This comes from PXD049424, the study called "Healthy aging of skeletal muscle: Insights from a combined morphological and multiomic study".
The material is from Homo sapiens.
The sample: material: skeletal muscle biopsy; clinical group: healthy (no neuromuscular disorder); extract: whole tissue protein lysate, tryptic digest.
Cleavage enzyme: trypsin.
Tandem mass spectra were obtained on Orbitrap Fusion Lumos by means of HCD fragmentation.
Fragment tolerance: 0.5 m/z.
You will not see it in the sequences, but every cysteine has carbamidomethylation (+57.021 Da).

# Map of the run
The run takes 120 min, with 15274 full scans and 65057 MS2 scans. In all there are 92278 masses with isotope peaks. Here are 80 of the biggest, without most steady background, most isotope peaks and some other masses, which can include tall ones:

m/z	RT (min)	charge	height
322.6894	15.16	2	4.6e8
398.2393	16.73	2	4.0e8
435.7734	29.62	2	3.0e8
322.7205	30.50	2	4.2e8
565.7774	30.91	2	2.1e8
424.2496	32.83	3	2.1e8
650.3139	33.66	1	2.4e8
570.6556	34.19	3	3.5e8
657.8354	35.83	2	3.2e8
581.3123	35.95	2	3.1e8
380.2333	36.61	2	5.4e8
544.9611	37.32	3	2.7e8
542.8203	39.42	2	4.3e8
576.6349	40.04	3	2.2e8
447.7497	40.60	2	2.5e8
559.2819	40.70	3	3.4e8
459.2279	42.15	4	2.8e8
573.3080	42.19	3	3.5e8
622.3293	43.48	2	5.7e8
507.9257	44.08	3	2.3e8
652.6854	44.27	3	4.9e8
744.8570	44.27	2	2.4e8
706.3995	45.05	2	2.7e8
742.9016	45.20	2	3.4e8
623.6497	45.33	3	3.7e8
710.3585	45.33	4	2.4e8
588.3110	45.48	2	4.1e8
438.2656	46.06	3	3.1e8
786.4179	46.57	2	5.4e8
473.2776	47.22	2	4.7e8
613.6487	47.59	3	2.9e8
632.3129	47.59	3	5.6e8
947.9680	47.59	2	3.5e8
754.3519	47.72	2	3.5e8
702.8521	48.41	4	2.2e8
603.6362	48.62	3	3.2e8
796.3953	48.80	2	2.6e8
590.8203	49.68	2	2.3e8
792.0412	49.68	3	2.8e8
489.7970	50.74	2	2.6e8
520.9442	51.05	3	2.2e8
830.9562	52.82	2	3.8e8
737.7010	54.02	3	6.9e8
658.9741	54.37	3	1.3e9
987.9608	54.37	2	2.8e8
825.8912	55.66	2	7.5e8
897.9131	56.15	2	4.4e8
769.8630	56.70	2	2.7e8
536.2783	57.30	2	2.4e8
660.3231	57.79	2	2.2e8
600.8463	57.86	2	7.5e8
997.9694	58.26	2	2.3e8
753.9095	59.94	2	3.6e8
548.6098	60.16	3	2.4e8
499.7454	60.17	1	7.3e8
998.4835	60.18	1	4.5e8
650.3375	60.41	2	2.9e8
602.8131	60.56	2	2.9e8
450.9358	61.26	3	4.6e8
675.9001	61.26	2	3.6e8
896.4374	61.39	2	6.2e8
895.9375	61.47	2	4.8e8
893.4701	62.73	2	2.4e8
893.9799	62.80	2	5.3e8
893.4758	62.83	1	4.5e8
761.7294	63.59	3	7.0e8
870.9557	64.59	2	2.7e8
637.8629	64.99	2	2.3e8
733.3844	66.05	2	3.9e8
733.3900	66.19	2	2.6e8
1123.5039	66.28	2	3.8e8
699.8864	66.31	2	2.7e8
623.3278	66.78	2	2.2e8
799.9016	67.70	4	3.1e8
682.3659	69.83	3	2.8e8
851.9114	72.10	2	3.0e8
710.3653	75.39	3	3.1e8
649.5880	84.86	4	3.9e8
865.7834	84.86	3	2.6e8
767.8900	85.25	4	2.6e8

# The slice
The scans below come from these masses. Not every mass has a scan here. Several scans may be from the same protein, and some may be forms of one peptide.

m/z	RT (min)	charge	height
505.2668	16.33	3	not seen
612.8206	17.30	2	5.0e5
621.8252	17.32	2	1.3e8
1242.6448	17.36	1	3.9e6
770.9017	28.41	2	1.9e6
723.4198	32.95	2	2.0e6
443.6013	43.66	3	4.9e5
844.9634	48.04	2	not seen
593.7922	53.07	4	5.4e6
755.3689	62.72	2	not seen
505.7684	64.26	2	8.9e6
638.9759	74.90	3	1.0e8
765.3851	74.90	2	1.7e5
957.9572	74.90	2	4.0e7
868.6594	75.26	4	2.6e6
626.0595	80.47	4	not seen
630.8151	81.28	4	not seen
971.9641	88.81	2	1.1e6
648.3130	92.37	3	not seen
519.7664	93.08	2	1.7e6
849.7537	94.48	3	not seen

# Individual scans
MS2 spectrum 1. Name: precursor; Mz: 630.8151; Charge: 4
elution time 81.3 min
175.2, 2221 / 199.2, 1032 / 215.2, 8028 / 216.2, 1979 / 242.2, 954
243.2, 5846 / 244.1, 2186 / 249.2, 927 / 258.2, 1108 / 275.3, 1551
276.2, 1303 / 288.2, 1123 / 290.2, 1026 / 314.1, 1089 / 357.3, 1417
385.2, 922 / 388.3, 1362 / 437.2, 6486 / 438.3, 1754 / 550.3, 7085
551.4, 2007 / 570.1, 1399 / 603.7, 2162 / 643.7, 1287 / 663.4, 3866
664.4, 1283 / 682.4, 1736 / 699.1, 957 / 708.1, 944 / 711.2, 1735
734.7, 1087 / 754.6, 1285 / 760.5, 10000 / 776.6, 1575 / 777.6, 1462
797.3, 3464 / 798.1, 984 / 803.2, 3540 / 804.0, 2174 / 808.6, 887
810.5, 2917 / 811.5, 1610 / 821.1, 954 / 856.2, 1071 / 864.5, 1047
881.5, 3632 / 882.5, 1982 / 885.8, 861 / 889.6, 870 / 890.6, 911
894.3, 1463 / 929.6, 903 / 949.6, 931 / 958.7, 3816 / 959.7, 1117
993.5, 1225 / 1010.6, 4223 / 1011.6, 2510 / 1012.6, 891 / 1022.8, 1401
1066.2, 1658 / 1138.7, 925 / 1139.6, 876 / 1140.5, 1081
Peak assignments:
175.2 y1
290.2 y2
437.2 y3
550.3 y4
663.4 y5
810.5 y6
881.5 y7
1010.6 y8
1138.7 y9
643.7 y10 2+
708.1 y11 2+
894.3 y14 2+
958.7 y15 2+
1022.8 y16 2+
1066.2 y17 2+
760.5 y18 3+
803.2 y19 3+
243.2 b2
856.2 b14 2+
929.6 b15 2+
864.5 y7-NH3
215.2 a2
438.3 y3 iso1
551.4 y4 iso1
664.4 y5 iso1
811.5 y6 iso1
882.5 y7 iso1
1011.6 y8 iso1
Top hit: IEFSKEQQ(deam)DEFKEAFLLFDR
Match confidence: low, 45%
Other candidates: IEFSKEQ(deam)QDEFKEAFLLFDR (low, 45%)
These differ only in where the modification sits.

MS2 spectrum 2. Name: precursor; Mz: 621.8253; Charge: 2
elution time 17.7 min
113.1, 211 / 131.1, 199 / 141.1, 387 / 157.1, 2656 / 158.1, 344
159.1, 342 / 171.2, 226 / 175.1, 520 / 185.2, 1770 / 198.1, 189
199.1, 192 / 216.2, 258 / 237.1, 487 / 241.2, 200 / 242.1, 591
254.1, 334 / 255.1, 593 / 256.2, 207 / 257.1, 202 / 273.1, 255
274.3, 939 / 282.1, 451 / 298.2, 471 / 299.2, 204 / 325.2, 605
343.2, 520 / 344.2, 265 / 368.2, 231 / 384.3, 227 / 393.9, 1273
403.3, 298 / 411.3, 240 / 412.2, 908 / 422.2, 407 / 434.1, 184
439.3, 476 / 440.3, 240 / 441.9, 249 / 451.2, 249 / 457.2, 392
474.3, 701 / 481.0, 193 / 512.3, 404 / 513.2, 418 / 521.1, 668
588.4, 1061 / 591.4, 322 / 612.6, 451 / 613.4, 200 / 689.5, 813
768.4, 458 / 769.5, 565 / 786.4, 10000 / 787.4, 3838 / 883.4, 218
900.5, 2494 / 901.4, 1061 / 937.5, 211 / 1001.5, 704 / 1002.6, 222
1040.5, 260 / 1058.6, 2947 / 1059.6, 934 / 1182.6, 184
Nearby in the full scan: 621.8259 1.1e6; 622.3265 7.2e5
Peak assignments:
175.1 y1
274.3 y2
403.3 y3
474.3 y4
588.4 y5
689.5 y6
786.4 y7
393.9 y7 2+
900.5 y8
1001.5 y9
1058.6 y10
185.2 b2
242.1 b3
343.2 b4
768.4 y7-H2O
883.4 y8-NH3
325.2 b4-H2O
439.3 b5-H2O
157.1 a2 or y1-H2O
787.4 y7 iso1
901.4 y8 iso1
1002.6 y9 iso1
1059.6 y10 iso1
Top hit: ALGTNPTNAEVR
Match confidence: high, 99%

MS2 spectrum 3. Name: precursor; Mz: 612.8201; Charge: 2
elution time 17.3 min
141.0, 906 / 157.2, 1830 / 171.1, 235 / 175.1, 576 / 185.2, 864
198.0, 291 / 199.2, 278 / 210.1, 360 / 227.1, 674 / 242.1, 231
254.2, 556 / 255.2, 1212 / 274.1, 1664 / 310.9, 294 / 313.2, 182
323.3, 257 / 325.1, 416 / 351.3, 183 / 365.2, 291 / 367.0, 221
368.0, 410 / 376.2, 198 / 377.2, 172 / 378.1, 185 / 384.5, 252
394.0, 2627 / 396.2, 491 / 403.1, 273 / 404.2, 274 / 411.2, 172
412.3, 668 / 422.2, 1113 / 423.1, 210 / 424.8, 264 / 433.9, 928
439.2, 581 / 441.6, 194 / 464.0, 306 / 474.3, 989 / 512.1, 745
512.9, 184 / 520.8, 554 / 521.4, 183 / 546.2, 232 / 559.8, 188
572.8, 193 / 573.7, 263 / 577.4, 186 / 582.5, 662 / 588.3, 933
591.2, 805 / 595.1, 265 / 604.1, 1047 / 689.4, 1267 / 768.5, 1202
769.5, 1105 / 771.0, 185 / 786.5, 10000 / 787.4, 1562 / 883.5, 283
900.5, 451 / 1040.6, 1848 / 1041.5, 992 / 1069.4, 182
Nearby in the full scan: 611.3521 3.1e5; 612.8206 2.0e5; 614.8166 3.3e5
Relative to scan 2, the neutral mass is about 18.01 Da lighter. Recurring here: scan 2's y2, y3, y4, y5, y6, y7, y7 2+ and y8. Moved by the same mass: that scan's b4 to 325.1, y10 to 1040.6.
Peak assignments:
175.1 y1
274.1 y2
403.1 y3
474.3 y4
588.3 y5
689.4 y6
786.5 y7
394.0 y7 2+
900.5 y8
1040.6 y10
520.8 y10 2+
185.2 b2
242.1 b3
325.1 b4
439.2 b5
883.5 y8-NH3
422.2 b5-NH3
157.2 a2
604.1 p-H2O 2+
423.1 b5-NH3 iso1
787.4 y7 iso1
1041.5 y10 iso1
Top hit: ALGT(-h2o)NPTNAEVR
Match confidence: fairly high, 90%

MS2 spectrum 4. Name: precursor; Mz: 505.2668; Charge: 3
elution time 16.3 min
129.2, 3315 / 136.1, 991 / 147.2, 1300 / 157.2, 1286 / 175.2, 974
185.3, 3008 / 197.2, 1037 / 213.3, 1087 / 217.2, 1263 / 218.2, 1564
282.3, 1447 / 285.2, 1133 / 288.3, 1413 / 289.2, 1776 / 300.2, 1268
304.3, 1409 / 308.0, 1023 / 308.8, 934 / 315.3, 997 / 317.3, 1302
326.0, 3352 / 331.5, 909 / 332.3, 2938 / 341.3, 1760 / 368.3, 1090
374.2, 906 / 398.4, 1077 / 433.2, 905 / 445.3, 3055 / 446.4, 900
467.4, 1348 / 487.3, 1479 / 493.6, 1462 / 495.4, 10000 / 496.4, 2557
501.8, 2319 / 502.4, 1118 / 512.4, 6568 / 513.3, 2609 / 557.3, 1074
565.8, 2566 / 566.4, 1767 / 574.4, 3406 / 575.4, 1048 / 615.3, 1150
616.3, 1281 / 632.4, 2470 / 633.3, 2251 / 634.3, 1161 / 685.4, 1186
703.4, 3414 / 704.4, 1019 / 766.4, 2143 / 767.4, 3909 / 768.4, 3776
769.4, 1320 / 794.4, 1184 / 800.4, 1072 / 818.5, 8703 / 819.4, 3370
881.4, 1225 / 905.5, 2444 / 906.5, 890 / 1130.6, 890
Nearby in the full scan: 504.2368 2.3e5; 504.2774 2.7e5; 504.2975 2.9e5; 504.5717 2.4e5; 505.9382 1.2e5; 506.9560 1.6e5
Peak assignments:
147.2 y1
218.2 y2
332.3 y3
445.3 y4
574.4 y5
703.4 y6
818.5 y7
905.5 y8
501.8 y9 2+
341.3 b3
398.4 b4
512.4 b5
129.2 y1-H2O
685.4 y6-H2O
800.4 y7-H2O
495.4 b5-NH3
446.4 y4 iso1
496.4 b5-NH3 iso1
513.3 b5 iso1
575.4 y5 iso1
704.4 y6 iso1
819.4 y7 iso1
906.5 y8 iso1
Top hit: KVLGNPSN(deam)EELNAK
Match confidence: high, 98%

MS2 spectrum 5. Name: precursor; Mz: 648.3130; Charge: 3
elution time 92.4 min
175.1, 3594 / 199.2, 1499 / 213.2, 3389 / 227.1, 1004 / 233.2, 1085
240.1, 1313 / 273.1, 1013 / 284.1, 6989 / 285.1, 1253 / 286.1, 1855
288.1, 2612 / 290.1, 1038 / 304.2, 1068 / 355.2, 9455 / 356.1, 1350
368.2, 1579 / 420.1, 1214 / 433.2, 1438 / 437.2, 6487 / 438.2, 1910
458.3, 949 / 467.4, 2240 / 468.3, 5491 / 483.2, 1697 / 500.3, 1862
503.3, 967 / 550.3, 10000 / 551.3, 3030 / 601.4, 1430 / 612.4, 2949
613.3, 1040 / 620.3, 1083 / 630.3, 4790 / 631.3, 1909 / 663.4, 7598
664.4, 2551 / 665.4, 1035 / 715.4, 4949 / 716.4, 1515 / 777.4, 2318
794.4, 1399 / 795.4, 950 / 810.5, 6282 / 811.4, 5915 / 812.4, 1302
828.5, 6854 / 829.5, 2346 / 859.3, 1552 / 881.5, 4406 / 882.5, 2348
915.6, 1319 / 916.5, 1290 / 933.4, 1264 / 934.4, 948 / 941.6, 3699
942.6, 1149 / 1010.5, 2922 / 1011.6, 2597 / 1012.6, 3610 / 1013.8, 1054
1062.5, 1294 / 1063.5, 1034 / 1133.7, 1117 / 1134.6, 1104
Peak assignments:
175.1 y1
290.1 y2
437.2 y3
550.3 y4
663.4 y5
810.5 y6
881.5 y7
1010.5 y8
630.3 b5
777.4 b6
933.4 b7
467.4 b7 2+
1062.5 b8
240.1 b2-H2O
368.2 b3-H2O
483.2 b4-H2O
458.3 b7-H2O 2+
438.2 y3 iso1
551.3 y4 iso1
631.3 b5 iso1
664.4 y5 iso1
882.5 y7 iso1
934.4 b7 iso1
1063.5 b8 iso1
Top hit: EQQDEFK(fo)EAFLLFDR
Match confidence: fairly high, 90%

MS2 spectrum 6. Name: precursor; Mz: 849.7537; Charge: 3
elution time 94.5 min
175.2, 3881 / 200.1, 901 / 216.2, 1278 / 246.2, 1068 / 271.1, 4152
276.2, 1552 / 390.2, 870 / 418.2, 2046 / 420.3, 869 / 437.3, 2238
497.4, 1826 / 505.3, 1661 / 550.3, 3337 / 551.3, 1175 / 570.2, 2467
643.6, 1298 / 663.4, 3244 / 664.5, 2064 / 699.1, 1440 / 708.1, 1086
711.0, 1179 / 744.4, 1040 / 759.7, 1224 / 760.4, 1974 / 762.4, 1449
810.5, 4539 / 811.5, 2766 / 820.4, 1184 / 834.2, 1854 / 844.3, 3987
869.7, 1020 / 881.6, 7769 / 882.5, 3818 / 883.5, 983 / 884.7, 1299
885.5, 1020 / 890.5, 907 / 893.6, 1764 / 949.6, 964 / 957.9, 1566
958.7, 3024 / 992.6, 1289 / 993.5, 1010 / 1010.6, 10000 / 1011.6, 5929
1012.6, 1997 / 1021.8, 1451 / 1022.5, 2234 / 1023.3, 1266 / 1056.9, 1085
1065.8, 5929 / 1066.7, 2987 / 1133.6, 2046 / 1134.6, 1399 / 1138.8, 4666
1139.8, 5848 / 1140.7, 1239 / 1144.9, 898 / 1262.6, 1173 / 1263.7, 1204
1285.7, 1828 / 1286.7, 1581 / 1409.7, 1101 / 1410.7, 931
Relative to scan 5, the neutral mass is about 604.32 Da heavier. Shared peaks include scan 5's y1, y3, y4, y5, y6, y7 and y8.
Peak assignments:
175.2 y1
437.3 y3
550.3 y4
663.4 y5
810.5 y6
881.6 y7
1010.6 y8
1138.8 y9
1285.7 y10
643.6 y10 2+
708.1 y11 2+
893.6 y14 2+
957.9 y15 2+
1065.8 y17 2+
711.0 y17 3+
271.1 b2
418.2 b3
505.3 b4
762.4 b6
890.5 b7
1133.6 b9
1262.6 b10
1409.7 b11
834.2 b13 2+
869.7 b14 2+
420.3 y3-NH3
992.6 y8-H2O
820.4 y13-H2O 2+
744.4 b6-H2O
390.2 a3
551.3 y4 iso1
811.5 y6 iso1
882.5 y7 iso1
1011.6 y8 iso1
1134.6 b9 iso1
1286.7 y10 iso1
1410.7 b11 iso1
Top hit: (fo)-IEFSKEQQDEFKEAFLLFDR
Match confidence: fairly high, 85%

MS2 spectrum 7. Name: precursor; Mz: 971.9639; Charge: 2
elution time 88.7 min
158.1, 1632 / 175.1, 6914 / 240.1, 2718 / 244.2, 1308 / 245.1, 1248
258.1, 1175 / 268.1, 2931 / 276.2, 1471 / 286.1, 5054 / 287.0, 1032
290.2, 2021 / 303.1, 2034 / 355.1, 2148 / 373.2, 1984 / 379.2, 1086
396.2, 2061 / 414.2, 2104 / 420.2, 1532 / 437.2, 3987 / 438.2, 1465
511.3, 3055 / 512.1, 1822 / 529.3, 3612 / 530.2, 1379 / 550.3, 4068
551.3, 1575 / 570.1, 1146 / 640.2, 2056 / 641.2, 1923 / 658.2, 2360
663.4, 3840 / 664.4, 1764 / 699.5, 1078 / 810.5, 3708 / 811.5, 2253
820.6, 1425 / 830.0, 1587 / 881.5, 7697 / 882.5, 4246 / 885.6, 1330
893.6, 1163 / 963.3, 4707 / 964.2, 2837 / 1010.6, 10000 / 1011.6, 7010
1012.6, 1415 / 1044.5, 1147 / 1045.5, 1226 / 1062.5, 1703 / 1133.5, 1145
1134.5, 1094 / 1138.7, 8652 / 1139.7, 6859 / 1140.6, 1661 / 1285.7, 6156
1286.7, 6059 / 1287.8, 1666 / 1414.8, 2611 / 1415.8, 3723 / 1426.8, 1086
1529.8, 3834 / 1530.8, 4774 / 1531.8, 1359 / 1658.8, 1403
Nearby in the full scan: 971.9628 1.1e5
Same neutral mass as scan 5, at another charge, but 4 min earlier. A modification may sit on another residue here, which would move the fragments between the two sites. Recurring here: scan 5's y1, y2, y3, y4, y5, y6, y7 and y8.
Peak assignments:
175.1 y1
290.2 y2
437.2 y3
550.3 y4
663.4 y5
810.5 y6
881.5 y7
1010.6 y8
1138.7 y9
570.1 y9 2+
1285.7 y10
1414.8 y11
1529.8 y12
893.6 y14 2+
158.1 b1
286.1 b2
414.2 b3
529.3 b4
658.2 b5
1062.5 b8
1133.5 b9
420.2 y3-NH3
820.6 y13-H2O 2+
268.1 b2-H2O
396.2 b3-H2O
511.3 b4-H2O
640.2 b5-H2O
1044.5 b8-H2O
1045.5 b8-NH3
258.1 a2
963.3 p-H2O 2+
438.2 y3 iso1
530.2 b4 iso1
551.3 y4 iso1
664.4 y5 iso1
811.5 y6 iso1
882.5 y7 iso1
1011.6 y8 iso1
1139.7 y9 iso1
1286.7 y10 iso1
Top hit: (fo)-EQQDEFKEAFLLFDR
Match confidence: fairly high, 85%

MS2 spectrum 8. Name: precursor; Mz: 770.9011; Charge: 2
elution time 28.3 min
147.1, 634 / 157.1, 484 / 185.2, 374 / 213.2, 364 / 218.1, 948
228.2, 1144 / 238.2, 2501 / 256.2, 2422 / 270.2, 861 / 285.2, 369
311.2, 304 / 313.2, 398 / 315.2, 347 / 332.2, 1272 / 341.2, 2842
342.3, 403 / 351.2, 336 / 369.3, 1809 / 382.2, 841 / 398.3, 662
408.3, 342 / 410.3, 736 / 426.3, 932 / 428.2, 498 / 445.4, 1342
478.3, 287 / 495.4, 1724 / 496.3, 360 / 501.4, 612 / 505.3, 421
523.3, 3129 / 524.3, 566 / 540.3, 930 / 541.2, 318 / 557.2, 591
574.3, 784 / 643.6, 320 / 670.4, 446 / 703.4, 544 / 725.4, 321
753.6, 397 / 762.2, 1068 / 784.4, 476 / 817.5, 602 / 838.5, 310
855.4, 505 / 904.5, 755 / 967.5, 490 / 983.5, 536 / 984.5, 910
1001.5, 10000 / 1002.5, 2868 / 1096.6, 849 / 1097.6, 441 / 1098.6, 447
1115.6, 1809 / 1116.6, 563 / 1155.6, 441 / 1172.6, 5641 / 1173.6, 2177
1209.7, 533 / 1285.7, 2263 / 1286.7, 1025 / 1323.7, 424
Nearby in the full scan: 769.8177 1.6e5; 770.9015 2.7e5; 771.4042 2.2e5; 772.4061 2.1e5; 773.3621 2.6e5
Relative to scan 4, this peptide measures about 27.01 Da heavier. Recurring here: scan 4's y1, y2, y3, y4, y5, y6 and y9 2+.
Peak assignments:
147.1 y1
218.1 y2
332.2 y3
445.4 y4
574.3 y5
703.4 y6
817.5 y7
904.5 y8
1001.5 y9
501.4 y9 2+
1115.6 y10
1172.6 y11
1285.7 y12
643.6 y12 2+
157.1 b1
256.2 b2
369.3 b3
426.3 b4
540.3 b5
838.5 b8
967.5 b9
1096.6 b10
1209.7 b11
1323.7 b12
315.2 y3-NH3
428.2 y4-NH3
557.2 y5-NH3
983.5 y9-H2O
984.5 y9-NH3
1098.6 y10-NH3
1155.6 y11-NH3
238.2 b2-H2O
351.2 b3-H2O
408.3 b4-H2O
523.3 b5-NH3
228.2 a2
341.2 a3
398.3 a4
762.2 p-H2O 2+
524.3 b5-NH3 iso1
541.2 b5 iso1
1002.5 y9 iso1
1116.6 y10 iso1
1173.6 y11 iso1
1286.7 y12 iso1
Top hit: (fo)-KVLGNPSNEELNAK
Match confidence: fairly high, 90%

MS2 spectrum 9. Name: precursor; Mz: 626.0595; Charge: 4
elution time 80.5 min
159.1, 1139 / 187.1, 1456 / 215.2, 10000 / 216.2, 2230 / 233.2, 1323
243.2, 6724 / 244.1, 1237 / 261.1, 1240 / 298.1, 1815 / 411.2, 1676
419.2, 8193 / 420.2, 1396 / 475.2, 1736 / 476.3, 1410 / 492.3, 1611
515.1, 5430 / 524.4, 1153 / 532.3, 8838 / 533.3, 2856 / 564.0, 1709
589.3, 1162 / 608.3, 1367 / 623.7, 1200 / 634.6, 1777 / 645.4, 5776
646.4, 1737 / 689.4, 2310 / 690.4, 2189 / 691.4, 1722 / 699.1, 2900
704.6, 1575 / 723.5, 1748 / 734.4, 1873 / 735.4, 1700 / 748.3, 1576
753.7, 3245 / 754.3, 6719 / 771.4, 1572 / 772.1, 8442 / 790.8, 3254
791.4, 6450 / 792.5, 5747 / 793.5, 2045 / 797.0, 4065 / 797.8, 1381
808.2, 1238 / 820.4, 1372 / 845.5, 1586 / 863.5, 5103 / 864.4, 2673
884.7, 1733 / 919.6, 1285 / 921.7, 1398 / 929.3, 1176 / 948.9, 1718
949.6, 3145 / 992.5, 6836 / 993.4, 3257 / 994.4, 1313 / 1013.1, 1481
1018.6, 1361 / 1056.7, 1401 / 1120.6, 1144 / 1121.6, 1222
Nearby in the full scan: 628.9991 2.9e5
Peak assignments:
419.2 y3
532.3 y4
645.4 y5
792.5 y6
863.5 y7
992.5 y8
1120.6 y9
634.6 y10 2+
699.1 y11 2+
884.7 y14 2+
948.9 y15 2+
1013.1 y16 2+
1056.7 y17 2+
797.0 y19 3+
243.2 b2
734.4 b6
929.3 b15 2+
215.2 a2
845.5 y7-H2O or b7-NH3
420.2 y3 iso1
533.3 y4 iso1
646.4 y5 iso1
793.5 y6 iso1
864.4 y7 iso1
993.4 y8 iso1
Top hit: IEFSKEQQDEFKEAFLLFD(-h2o)R
Match confidence: fairly high, 85%

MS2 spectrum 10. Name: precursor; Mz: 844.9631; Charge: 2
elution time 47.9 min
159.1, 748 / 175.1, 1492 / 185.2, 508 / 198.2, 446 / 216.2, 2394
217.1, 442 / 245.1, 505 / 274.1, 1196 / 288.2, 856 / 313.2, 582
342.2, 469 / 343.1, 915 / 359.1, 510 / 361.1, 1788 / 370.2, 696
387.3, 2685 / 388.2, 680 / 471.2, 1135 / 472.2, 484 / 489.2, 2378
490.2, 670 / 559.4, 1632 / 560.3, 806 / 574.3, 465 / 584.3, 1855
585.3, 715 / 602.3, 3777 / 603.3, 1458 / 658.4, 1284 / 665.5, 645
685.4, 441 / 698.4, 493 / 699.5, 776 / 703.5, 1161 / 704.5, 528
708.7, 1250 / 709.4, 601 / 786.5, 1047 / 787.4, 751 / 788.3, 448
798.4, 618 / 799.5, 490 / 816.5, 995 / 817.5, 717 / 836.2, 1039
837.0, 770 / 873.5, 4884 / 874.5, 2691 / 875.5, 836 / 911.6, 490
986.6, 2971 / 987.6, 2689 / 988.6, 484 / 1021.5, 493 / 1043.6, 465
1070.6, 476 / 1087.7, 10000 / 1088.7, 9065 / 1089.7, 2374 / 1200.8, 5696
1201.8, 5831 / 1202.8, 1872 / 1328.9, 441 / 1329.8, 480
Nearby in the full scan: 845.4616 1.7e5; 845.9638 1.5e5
Peak assignments:
175.1 y1
288.2 y2
387.3 y3
559.4 y5
658.4 y6
786.5 y7
873.5 y8
986.6 y9
1087.7 y10
1200.8 y11
1328.9 y12
708.7 y13 2+
159.1 b2
274.1 b3
361.1 b4
489.2 b5
602.3 b6
703.5 b7
816.5 b8
1070.6 y10-NH3
699.5 y13-H2O 2+
343.1 b4-H2O
471.2 b5-H2O
584.3 b6-H2O
685.4 b7-H2O
798.4 b8-H2O
574.3 a6
836.2 p-H2O 2+
388.2 y3 iso1
490.2 b5 iso1
560.3 y5 iso1
603.3 b6 iso1
704.5 b7 iso1
874.5 y8 iso1
Top hit: TGDSKITLSQVGDVLR
Match confidence: high, 99%

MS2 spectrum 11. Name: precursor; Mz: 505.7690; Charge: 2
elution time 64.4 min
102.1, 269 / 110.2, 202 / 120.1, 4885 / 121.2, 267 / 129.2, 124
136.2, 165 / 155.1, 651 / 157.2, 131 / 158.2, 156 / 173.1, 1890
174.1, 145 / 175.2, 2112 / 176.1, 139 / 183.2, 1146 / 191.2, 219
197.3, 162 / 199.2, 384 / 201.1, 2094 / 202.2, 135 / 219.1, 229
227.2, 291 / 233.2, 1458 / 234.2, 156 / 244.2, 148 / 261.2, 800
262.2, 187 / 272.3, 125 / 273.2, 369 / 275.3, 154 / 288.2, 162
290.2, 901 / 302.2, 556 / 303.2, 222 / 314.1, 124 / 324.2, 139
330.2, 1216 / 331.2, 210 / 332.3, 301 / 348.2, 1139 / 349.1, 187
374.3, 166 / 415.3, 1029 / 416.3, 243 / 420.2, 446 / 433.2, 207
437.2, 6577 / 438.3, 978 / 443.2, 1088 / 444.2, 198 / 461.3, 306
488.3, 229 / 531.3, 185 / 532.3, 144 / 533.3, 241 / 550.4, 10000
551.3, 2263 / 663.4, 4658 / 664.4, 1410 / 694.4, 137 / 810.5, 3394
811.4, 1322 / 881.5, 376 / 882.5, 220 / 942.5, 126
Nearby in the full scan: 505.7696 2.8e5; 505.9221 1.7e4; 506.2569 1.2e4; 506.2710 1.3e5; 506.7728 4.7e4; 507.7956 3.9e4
Against scan 7, the neutral mass is about 932.39 Da lighter. Recurring here: scan 7's y1, y2, y3, y4, y5, y6 and y7. Moved by the same mass: scan 7's b9 to 201.1 (b2 here).
Peak assignments:
175.2 y1
290.2 y2
437.2 y3
550.4 y4
663.4 y5
332.3 y5 2+
810.5 y6
881.5 y7
201.1 b2
348.2 b3
461.3 b4
273.2 y2-NH3
420.2 y3-NH3
533.3 y4-NH3
183.2 b2-H2O
330.2 b3-H2O
443.2 b4-H2O
102.1 a1
173.1 a2
433.2 a4
120.1 immonium F
438.3 y3 iso1
444.2 b4-H2O iso1
551.3 y4 iso1
664.4 y5 iso1
811.4 y6 iso1
882.5 y7 iso1
Top hit: EAFLLFDR
Match confidence: high, 99%

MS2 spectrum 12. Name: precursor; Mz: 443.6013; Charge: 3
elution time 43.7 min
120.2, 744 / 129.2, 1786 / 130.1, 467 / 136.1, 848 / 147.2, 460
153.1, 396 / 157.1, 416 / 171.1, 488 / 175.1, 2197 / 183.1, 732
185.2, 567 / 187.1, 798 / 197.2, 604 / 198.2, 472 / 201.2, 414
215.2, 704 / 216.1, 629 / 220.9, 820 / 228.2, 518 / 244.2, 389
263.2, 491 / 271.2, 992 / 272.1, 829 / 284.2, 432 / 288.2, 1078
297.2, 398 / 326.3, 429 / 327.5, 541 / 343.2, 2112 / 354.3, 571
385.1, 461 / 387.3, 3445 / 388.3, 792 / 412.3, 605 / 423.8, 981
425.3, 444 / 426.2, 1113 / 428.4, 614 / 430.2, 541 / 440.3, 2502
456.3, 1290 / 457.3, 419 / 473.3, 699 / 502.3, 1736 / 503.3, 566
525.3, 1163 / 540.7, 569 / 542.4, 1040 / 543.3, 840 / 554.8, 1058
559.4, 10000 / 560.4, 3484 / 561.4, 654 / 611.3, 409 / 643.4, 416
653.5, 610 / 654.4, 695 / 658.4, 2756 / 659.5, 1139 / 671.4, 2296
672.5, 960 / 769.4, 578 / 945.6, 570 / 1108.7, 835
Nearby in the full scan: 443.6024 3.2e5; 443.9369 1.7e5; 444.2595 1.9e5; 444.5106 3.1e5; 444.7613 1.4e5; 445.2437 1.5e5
Compared with scan 10, this peptide measures about 360.13 Da lighter. Shared peaks include scan 10's y1, y2, y3, y5 and y6. Shifted by that mass: that scan's b7 to 343.2 (b3 here), b8 to 456.3 (b4 here).
Peak assignments:
175.1 y1
288.2 y2
387.3 y3
502.3 y4
559.4 y5
658.4 y6
343.2 b3
456.3 b4
671.4 b6
157.1 y1-H2O
271.2 y2-NH3
542.4 y5-NH3
769.4 y7-NH3
326.3 b3-NH3
525.3 b5-H2O
653.5 b6-H2O
654.4 b6-NH3
388.3 y3 iso1
457.3 b4 iso1
503.3 y4 iso1
560.4 y5 iso1
659.5 y6 iso1
672.5 b6 iso1
Top hit: KITLSQVGDVLR
Match confidence: high, 99%

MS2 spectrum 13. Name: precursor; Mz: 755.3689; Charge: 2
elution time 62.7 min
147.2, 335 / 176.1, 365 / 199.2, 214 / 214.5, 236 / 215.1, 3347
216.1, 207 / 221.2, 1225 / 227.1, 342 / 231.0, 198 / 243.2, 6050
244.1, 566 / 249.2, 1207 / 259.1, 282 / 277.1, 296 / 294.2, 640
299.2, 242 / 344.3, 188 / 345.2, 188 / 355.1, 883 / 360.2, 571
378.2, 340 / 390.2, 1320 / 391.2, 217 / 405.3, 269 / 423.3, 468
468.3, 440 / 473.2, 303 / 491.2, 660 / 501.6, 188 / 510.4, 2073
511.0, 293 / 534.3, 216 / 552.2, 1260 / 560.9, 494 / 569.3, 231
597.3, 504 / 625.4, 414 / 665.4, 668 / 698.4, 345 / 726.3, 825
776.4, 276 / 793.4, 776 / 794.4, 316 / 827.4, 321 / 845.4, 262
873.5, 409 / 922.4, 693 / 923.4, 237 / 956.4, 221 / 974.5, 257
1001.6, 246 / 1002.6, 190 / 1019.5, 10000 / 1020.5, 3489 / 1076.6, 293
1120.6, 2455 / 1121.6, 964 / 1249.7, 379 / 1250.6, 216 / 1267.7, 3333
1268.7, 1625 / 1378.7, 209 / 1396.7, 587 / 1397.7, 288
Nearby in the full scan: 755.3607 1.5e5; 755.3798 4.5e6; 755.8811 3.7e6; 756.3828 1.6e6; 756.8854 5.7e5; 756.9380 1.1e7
Peak assignments:
147.2 y1
294.2 y2
423.3 y3
1120.6 y9
560.9 y9 2+
1267.7 y10
1396.7 y11
243.2 b2
390.2 b3
277.1 y2-NH3
405.3 y3-H2O
776.4 y6-H2O
1249.7 y10-H2O
1378.7 y11-H2O
569.3 b5-H2O
698.4 b6-H2O
827.4 b7-NH3
215.1 a2
552.2 y9-H2O 2+ or y9-NH3 2+
391.2 b3 iso1
1121.6 y9 iso1
1268.7 y10 iso1
1397.7 y11 iso1
Top hit: IEFS(-h2o)KEQQDEFK
Match confidence: medium, 65%

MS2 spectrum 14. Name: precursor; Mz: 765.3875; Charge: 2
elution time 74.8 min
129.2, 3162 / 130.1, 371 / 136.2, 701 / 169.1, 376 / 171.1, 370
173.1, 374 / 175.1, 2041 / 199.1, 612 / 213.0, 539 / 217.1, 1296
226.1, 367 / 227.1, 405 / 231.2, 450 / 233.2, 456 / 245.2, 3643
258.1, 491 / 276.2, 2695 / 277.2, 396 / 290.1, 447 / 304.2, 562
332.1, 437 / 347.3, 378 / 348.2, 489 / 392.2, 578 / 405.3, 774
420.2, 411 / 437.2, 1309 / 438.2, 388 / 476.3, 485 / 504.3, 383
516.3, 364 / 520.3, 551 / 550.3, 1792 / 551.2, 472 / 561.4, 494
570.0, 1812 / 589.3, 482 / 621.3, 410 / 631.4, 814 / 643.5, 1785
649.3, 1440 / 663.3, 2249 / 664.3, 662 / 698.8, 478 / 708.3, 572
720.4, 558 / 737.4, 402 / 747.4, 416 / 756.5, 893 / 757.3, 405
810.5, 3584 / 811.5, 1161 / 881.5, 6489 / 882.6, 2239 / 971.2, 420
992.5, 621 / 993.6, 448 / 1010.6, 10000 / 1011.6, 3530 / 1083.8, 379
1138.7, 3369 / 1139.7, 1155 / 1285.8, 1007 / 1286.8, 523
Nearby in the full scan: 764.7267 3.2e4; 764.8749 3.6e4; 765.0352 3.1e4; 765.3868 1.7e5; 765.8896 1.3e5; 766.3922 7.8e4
Against scan 11, this peptide measures about 519.24 Da heavier. The peaks in common include that scan's y1, y2, y3, y4, y5, y6 and y7. Moved by the same mass: scan 11's b2 to 720.4 (b6 here).
Peak assignments:
175.1 y1
290.1 y2
437.2 y3
550.3 y4
663.3 y5
810.5 y6
881.5 y7
1010.6 y8
1138.7 y9
570.0 y9 2+
1285.8 y10
643.5 y10 2+
245.2 b2
392.2 b3
520.3 b4
649.3 b5
720.4 b6
420.2 y3-NH3
992.5 y8-H2O
227.1 b2-H2O
631.4 b5-H2O
217.1 a2
621.3 a5
756.5 p-H2O 2+
438.2 y3 iso1
551.2 y4 iso1
664.3 y5 iso1
811.5 y6 iso1
882.6 y7 iso1
1011.6 y8 iso1
1139.7 y9 iso1
1286.8 y10 iso1
Top hit: DEFKEAFLLFDR
Match confidence: high, 99%

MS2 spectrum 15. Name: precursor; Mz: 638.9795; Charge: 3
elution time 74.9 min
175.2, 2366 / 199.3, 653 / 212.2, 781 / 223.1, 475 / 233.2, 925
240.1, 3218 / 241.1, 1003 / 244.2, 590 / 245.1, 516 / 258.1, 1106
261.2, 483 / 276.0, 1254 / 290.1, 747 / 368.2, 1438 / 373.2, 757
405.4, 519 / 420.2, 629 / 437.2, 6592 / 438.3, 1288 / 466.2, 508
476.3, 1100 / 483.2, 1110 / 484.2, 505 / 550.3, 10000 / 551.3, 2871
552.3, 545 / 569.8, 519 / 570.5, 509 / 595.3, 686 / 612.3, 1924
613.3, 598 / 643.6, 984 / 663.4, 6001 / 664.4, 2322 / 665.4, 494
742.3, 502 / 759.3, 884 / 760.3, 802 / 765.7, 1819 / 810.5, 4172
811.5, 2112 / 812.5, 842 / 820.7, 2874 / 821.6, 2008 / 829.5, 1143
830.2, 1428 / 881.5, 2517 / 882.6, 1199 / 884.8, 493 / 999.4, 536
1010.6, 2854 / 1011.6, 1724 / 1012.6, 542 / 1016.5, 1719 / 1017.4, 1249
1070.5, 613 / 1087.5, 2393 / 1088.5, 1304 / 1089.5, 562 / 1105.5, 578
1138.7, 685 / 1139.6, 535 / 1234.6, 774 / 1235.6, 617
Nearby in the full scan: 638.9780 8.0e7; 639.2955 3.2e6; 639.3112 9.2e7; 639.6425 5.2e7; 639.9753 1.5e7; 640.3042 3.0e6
Against scan 7, the neutral mass is about 28.00 Da lighter. The peaks in common include that scan's y3, y4, y5, y6, y7, y8, y9 and y9 2+. Moved by the same mass: that scan's b2 to 258.1, b9 to 1105.5.
Peak assignments:
175.2 y1
290.1 y2
437.2 y3
550.3 y4
663.4 y5
810.5 y6
881.5 y7
1010.6 y8
1138.7 y9
569.8 y9 2+
643.6 y10 2+
765.7 y12 2+
829.5 y13 2+
258.1 b2
1105.5 b9
420.2 y3-NH3
240.1 b2-H2O
368.2 b3-H2O
483.2 b4-H2O
612.3 b5-H2O
759.3 b6-H2O
1016.5 b8-H2O
1087.5 b9-H2O
1234.6 b10-H2O
438.3 y3 iso1
551.3 y4 iso1
664.4 y5 iso1
811.5 y6 iso1
882.6 y7 iso1
1011.6 y8 iso1
1017.4 b8-H2O iso1
1088.5 b9-H2O iso1
1139.6 y9 iso1
Top hit: EQQDEFKEAFLLFDR
Match confidence: high, 99%

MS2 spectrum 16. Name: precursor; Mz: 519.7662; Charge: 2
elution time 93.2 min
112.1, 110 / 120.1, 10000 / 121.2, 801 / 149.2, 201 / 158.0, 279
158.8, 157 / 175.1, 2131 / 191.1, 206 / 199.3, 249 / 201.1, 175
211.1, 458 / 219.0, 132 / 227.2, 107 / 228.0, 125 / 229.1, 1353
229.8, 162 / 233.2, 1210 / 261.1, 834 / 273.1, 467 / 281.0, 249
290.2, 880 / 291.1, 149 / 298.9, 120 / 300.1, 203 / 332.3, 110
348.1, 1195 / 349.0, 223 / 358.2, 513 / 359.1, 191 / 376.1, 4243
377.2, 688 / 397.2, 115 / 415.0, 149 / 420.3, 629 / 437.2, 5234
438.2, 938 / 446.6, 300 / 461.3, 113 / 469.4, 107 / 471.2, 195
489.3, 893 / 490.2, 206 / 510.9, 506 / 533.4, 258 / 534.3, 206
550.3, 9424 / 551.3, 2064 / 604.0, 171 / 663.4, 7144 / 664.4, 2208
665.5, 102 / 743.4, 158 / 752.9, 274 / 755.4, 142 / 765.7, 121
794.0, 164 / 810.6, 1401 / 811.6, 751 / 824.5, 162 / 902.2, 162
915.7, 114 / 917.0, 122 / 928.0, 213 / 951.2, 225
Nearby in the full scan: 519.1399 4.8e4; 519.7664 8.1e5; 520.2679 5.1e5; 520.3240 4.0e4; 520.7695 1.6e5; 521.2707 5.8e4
Compared with scan 11, the neutral mass is about 27.99 Da heavier. Shared peaks include that scan's y1, y2, y3, y4, y5 and y6. Shifted by that mass: that scan's b2 to 229.1, b3 to 376.1, b4 to 489.3.
Peak assignments:
175.1 y1
290.2 y2
437.2 y3
550.3 y4
663.4 y5
810.6 y6
158.0 b1
229.1 b2
376.1 b3
489.3 b4
273.1 y2-NH3
420.3 y3-NH3
533.4 y4-NH3
211.1 b2-H2O
358.2 b3-H2O
348.1 a3
510.9 p-H2O 2+
120.1 immonium F
377.2 b3 iso1
438.2 y3 iso1
490.2 b4 iso1
551.3 y4 iso1
664.4 y5 iso1
811.6 y6 iso1
Top hit: (fo)-EAFLLFDR
Match confidence: medium, 65%

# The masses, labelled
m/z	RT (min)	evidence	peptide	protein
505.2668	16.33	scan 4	KVLGNPSN(deam)EELNAK	MYL1
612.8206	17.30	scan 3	ALGT(-h2o)NPTNAEVR	MYL1
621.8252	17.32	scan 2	ALGTNPTNAEVR	MYL1
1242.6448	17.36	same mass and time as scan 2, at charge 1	ALGTNPTNAEVR	MYL1
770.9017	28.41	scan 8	(fo)-KVLGNPSNEELNAK	MYL1
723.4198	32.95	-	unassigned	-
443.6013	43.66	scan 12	KITLSQVGDVLR	MYL1
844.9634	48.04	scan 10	TGDSKITLSQVGDVLR	MYL1
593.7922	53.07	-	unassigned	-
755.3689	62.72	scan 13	IEFS(-h2o)KEQQDEFK (uncertain)	MYL1, if the peptide is right
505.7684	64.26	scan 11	EAFLLFDR	MYL1
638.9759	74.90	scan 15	EQQDEFKEAFLLFDR	MYL1
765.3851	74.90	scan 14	DEFKEAFLLFDR	MYL1
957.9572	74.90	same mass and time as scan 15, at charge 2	EQQDEFKEAFLLFDR	MYL1
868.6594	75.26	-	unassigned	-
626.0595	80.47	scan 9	IEFSKEQQDEFKEAFLLFD(-h2o)R	MYL1
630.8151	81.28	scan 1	IEFSKEQQ(deam)DEFKEAFLLFDR (site uncertain)	MYL1
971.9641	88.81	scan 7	(fo)-EQQDEFKEAFLLFDR	MYL1
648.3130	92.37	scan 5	EQQDEFK(fo)EAFLLFDR	MYL1
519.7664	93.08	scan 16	(fo)-EAFLLFDR (uncertain)	MYL1, if the peptide is right
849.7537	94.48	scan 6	(fo)-IEFSKEQQDEFKEAFLLFDR	MYL1

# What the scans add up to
- Scans 1, 2, 3, 4, 5, 6, 7, 8, 9, 10, 11, 12, 14 and 15: 8 peptides of Myosin light chain 1/3, skeletal muscle isoform (MYL1, P05976). These scans cover residues 45-106 of its 194 residues. Scans 13 and 16 may belong here too.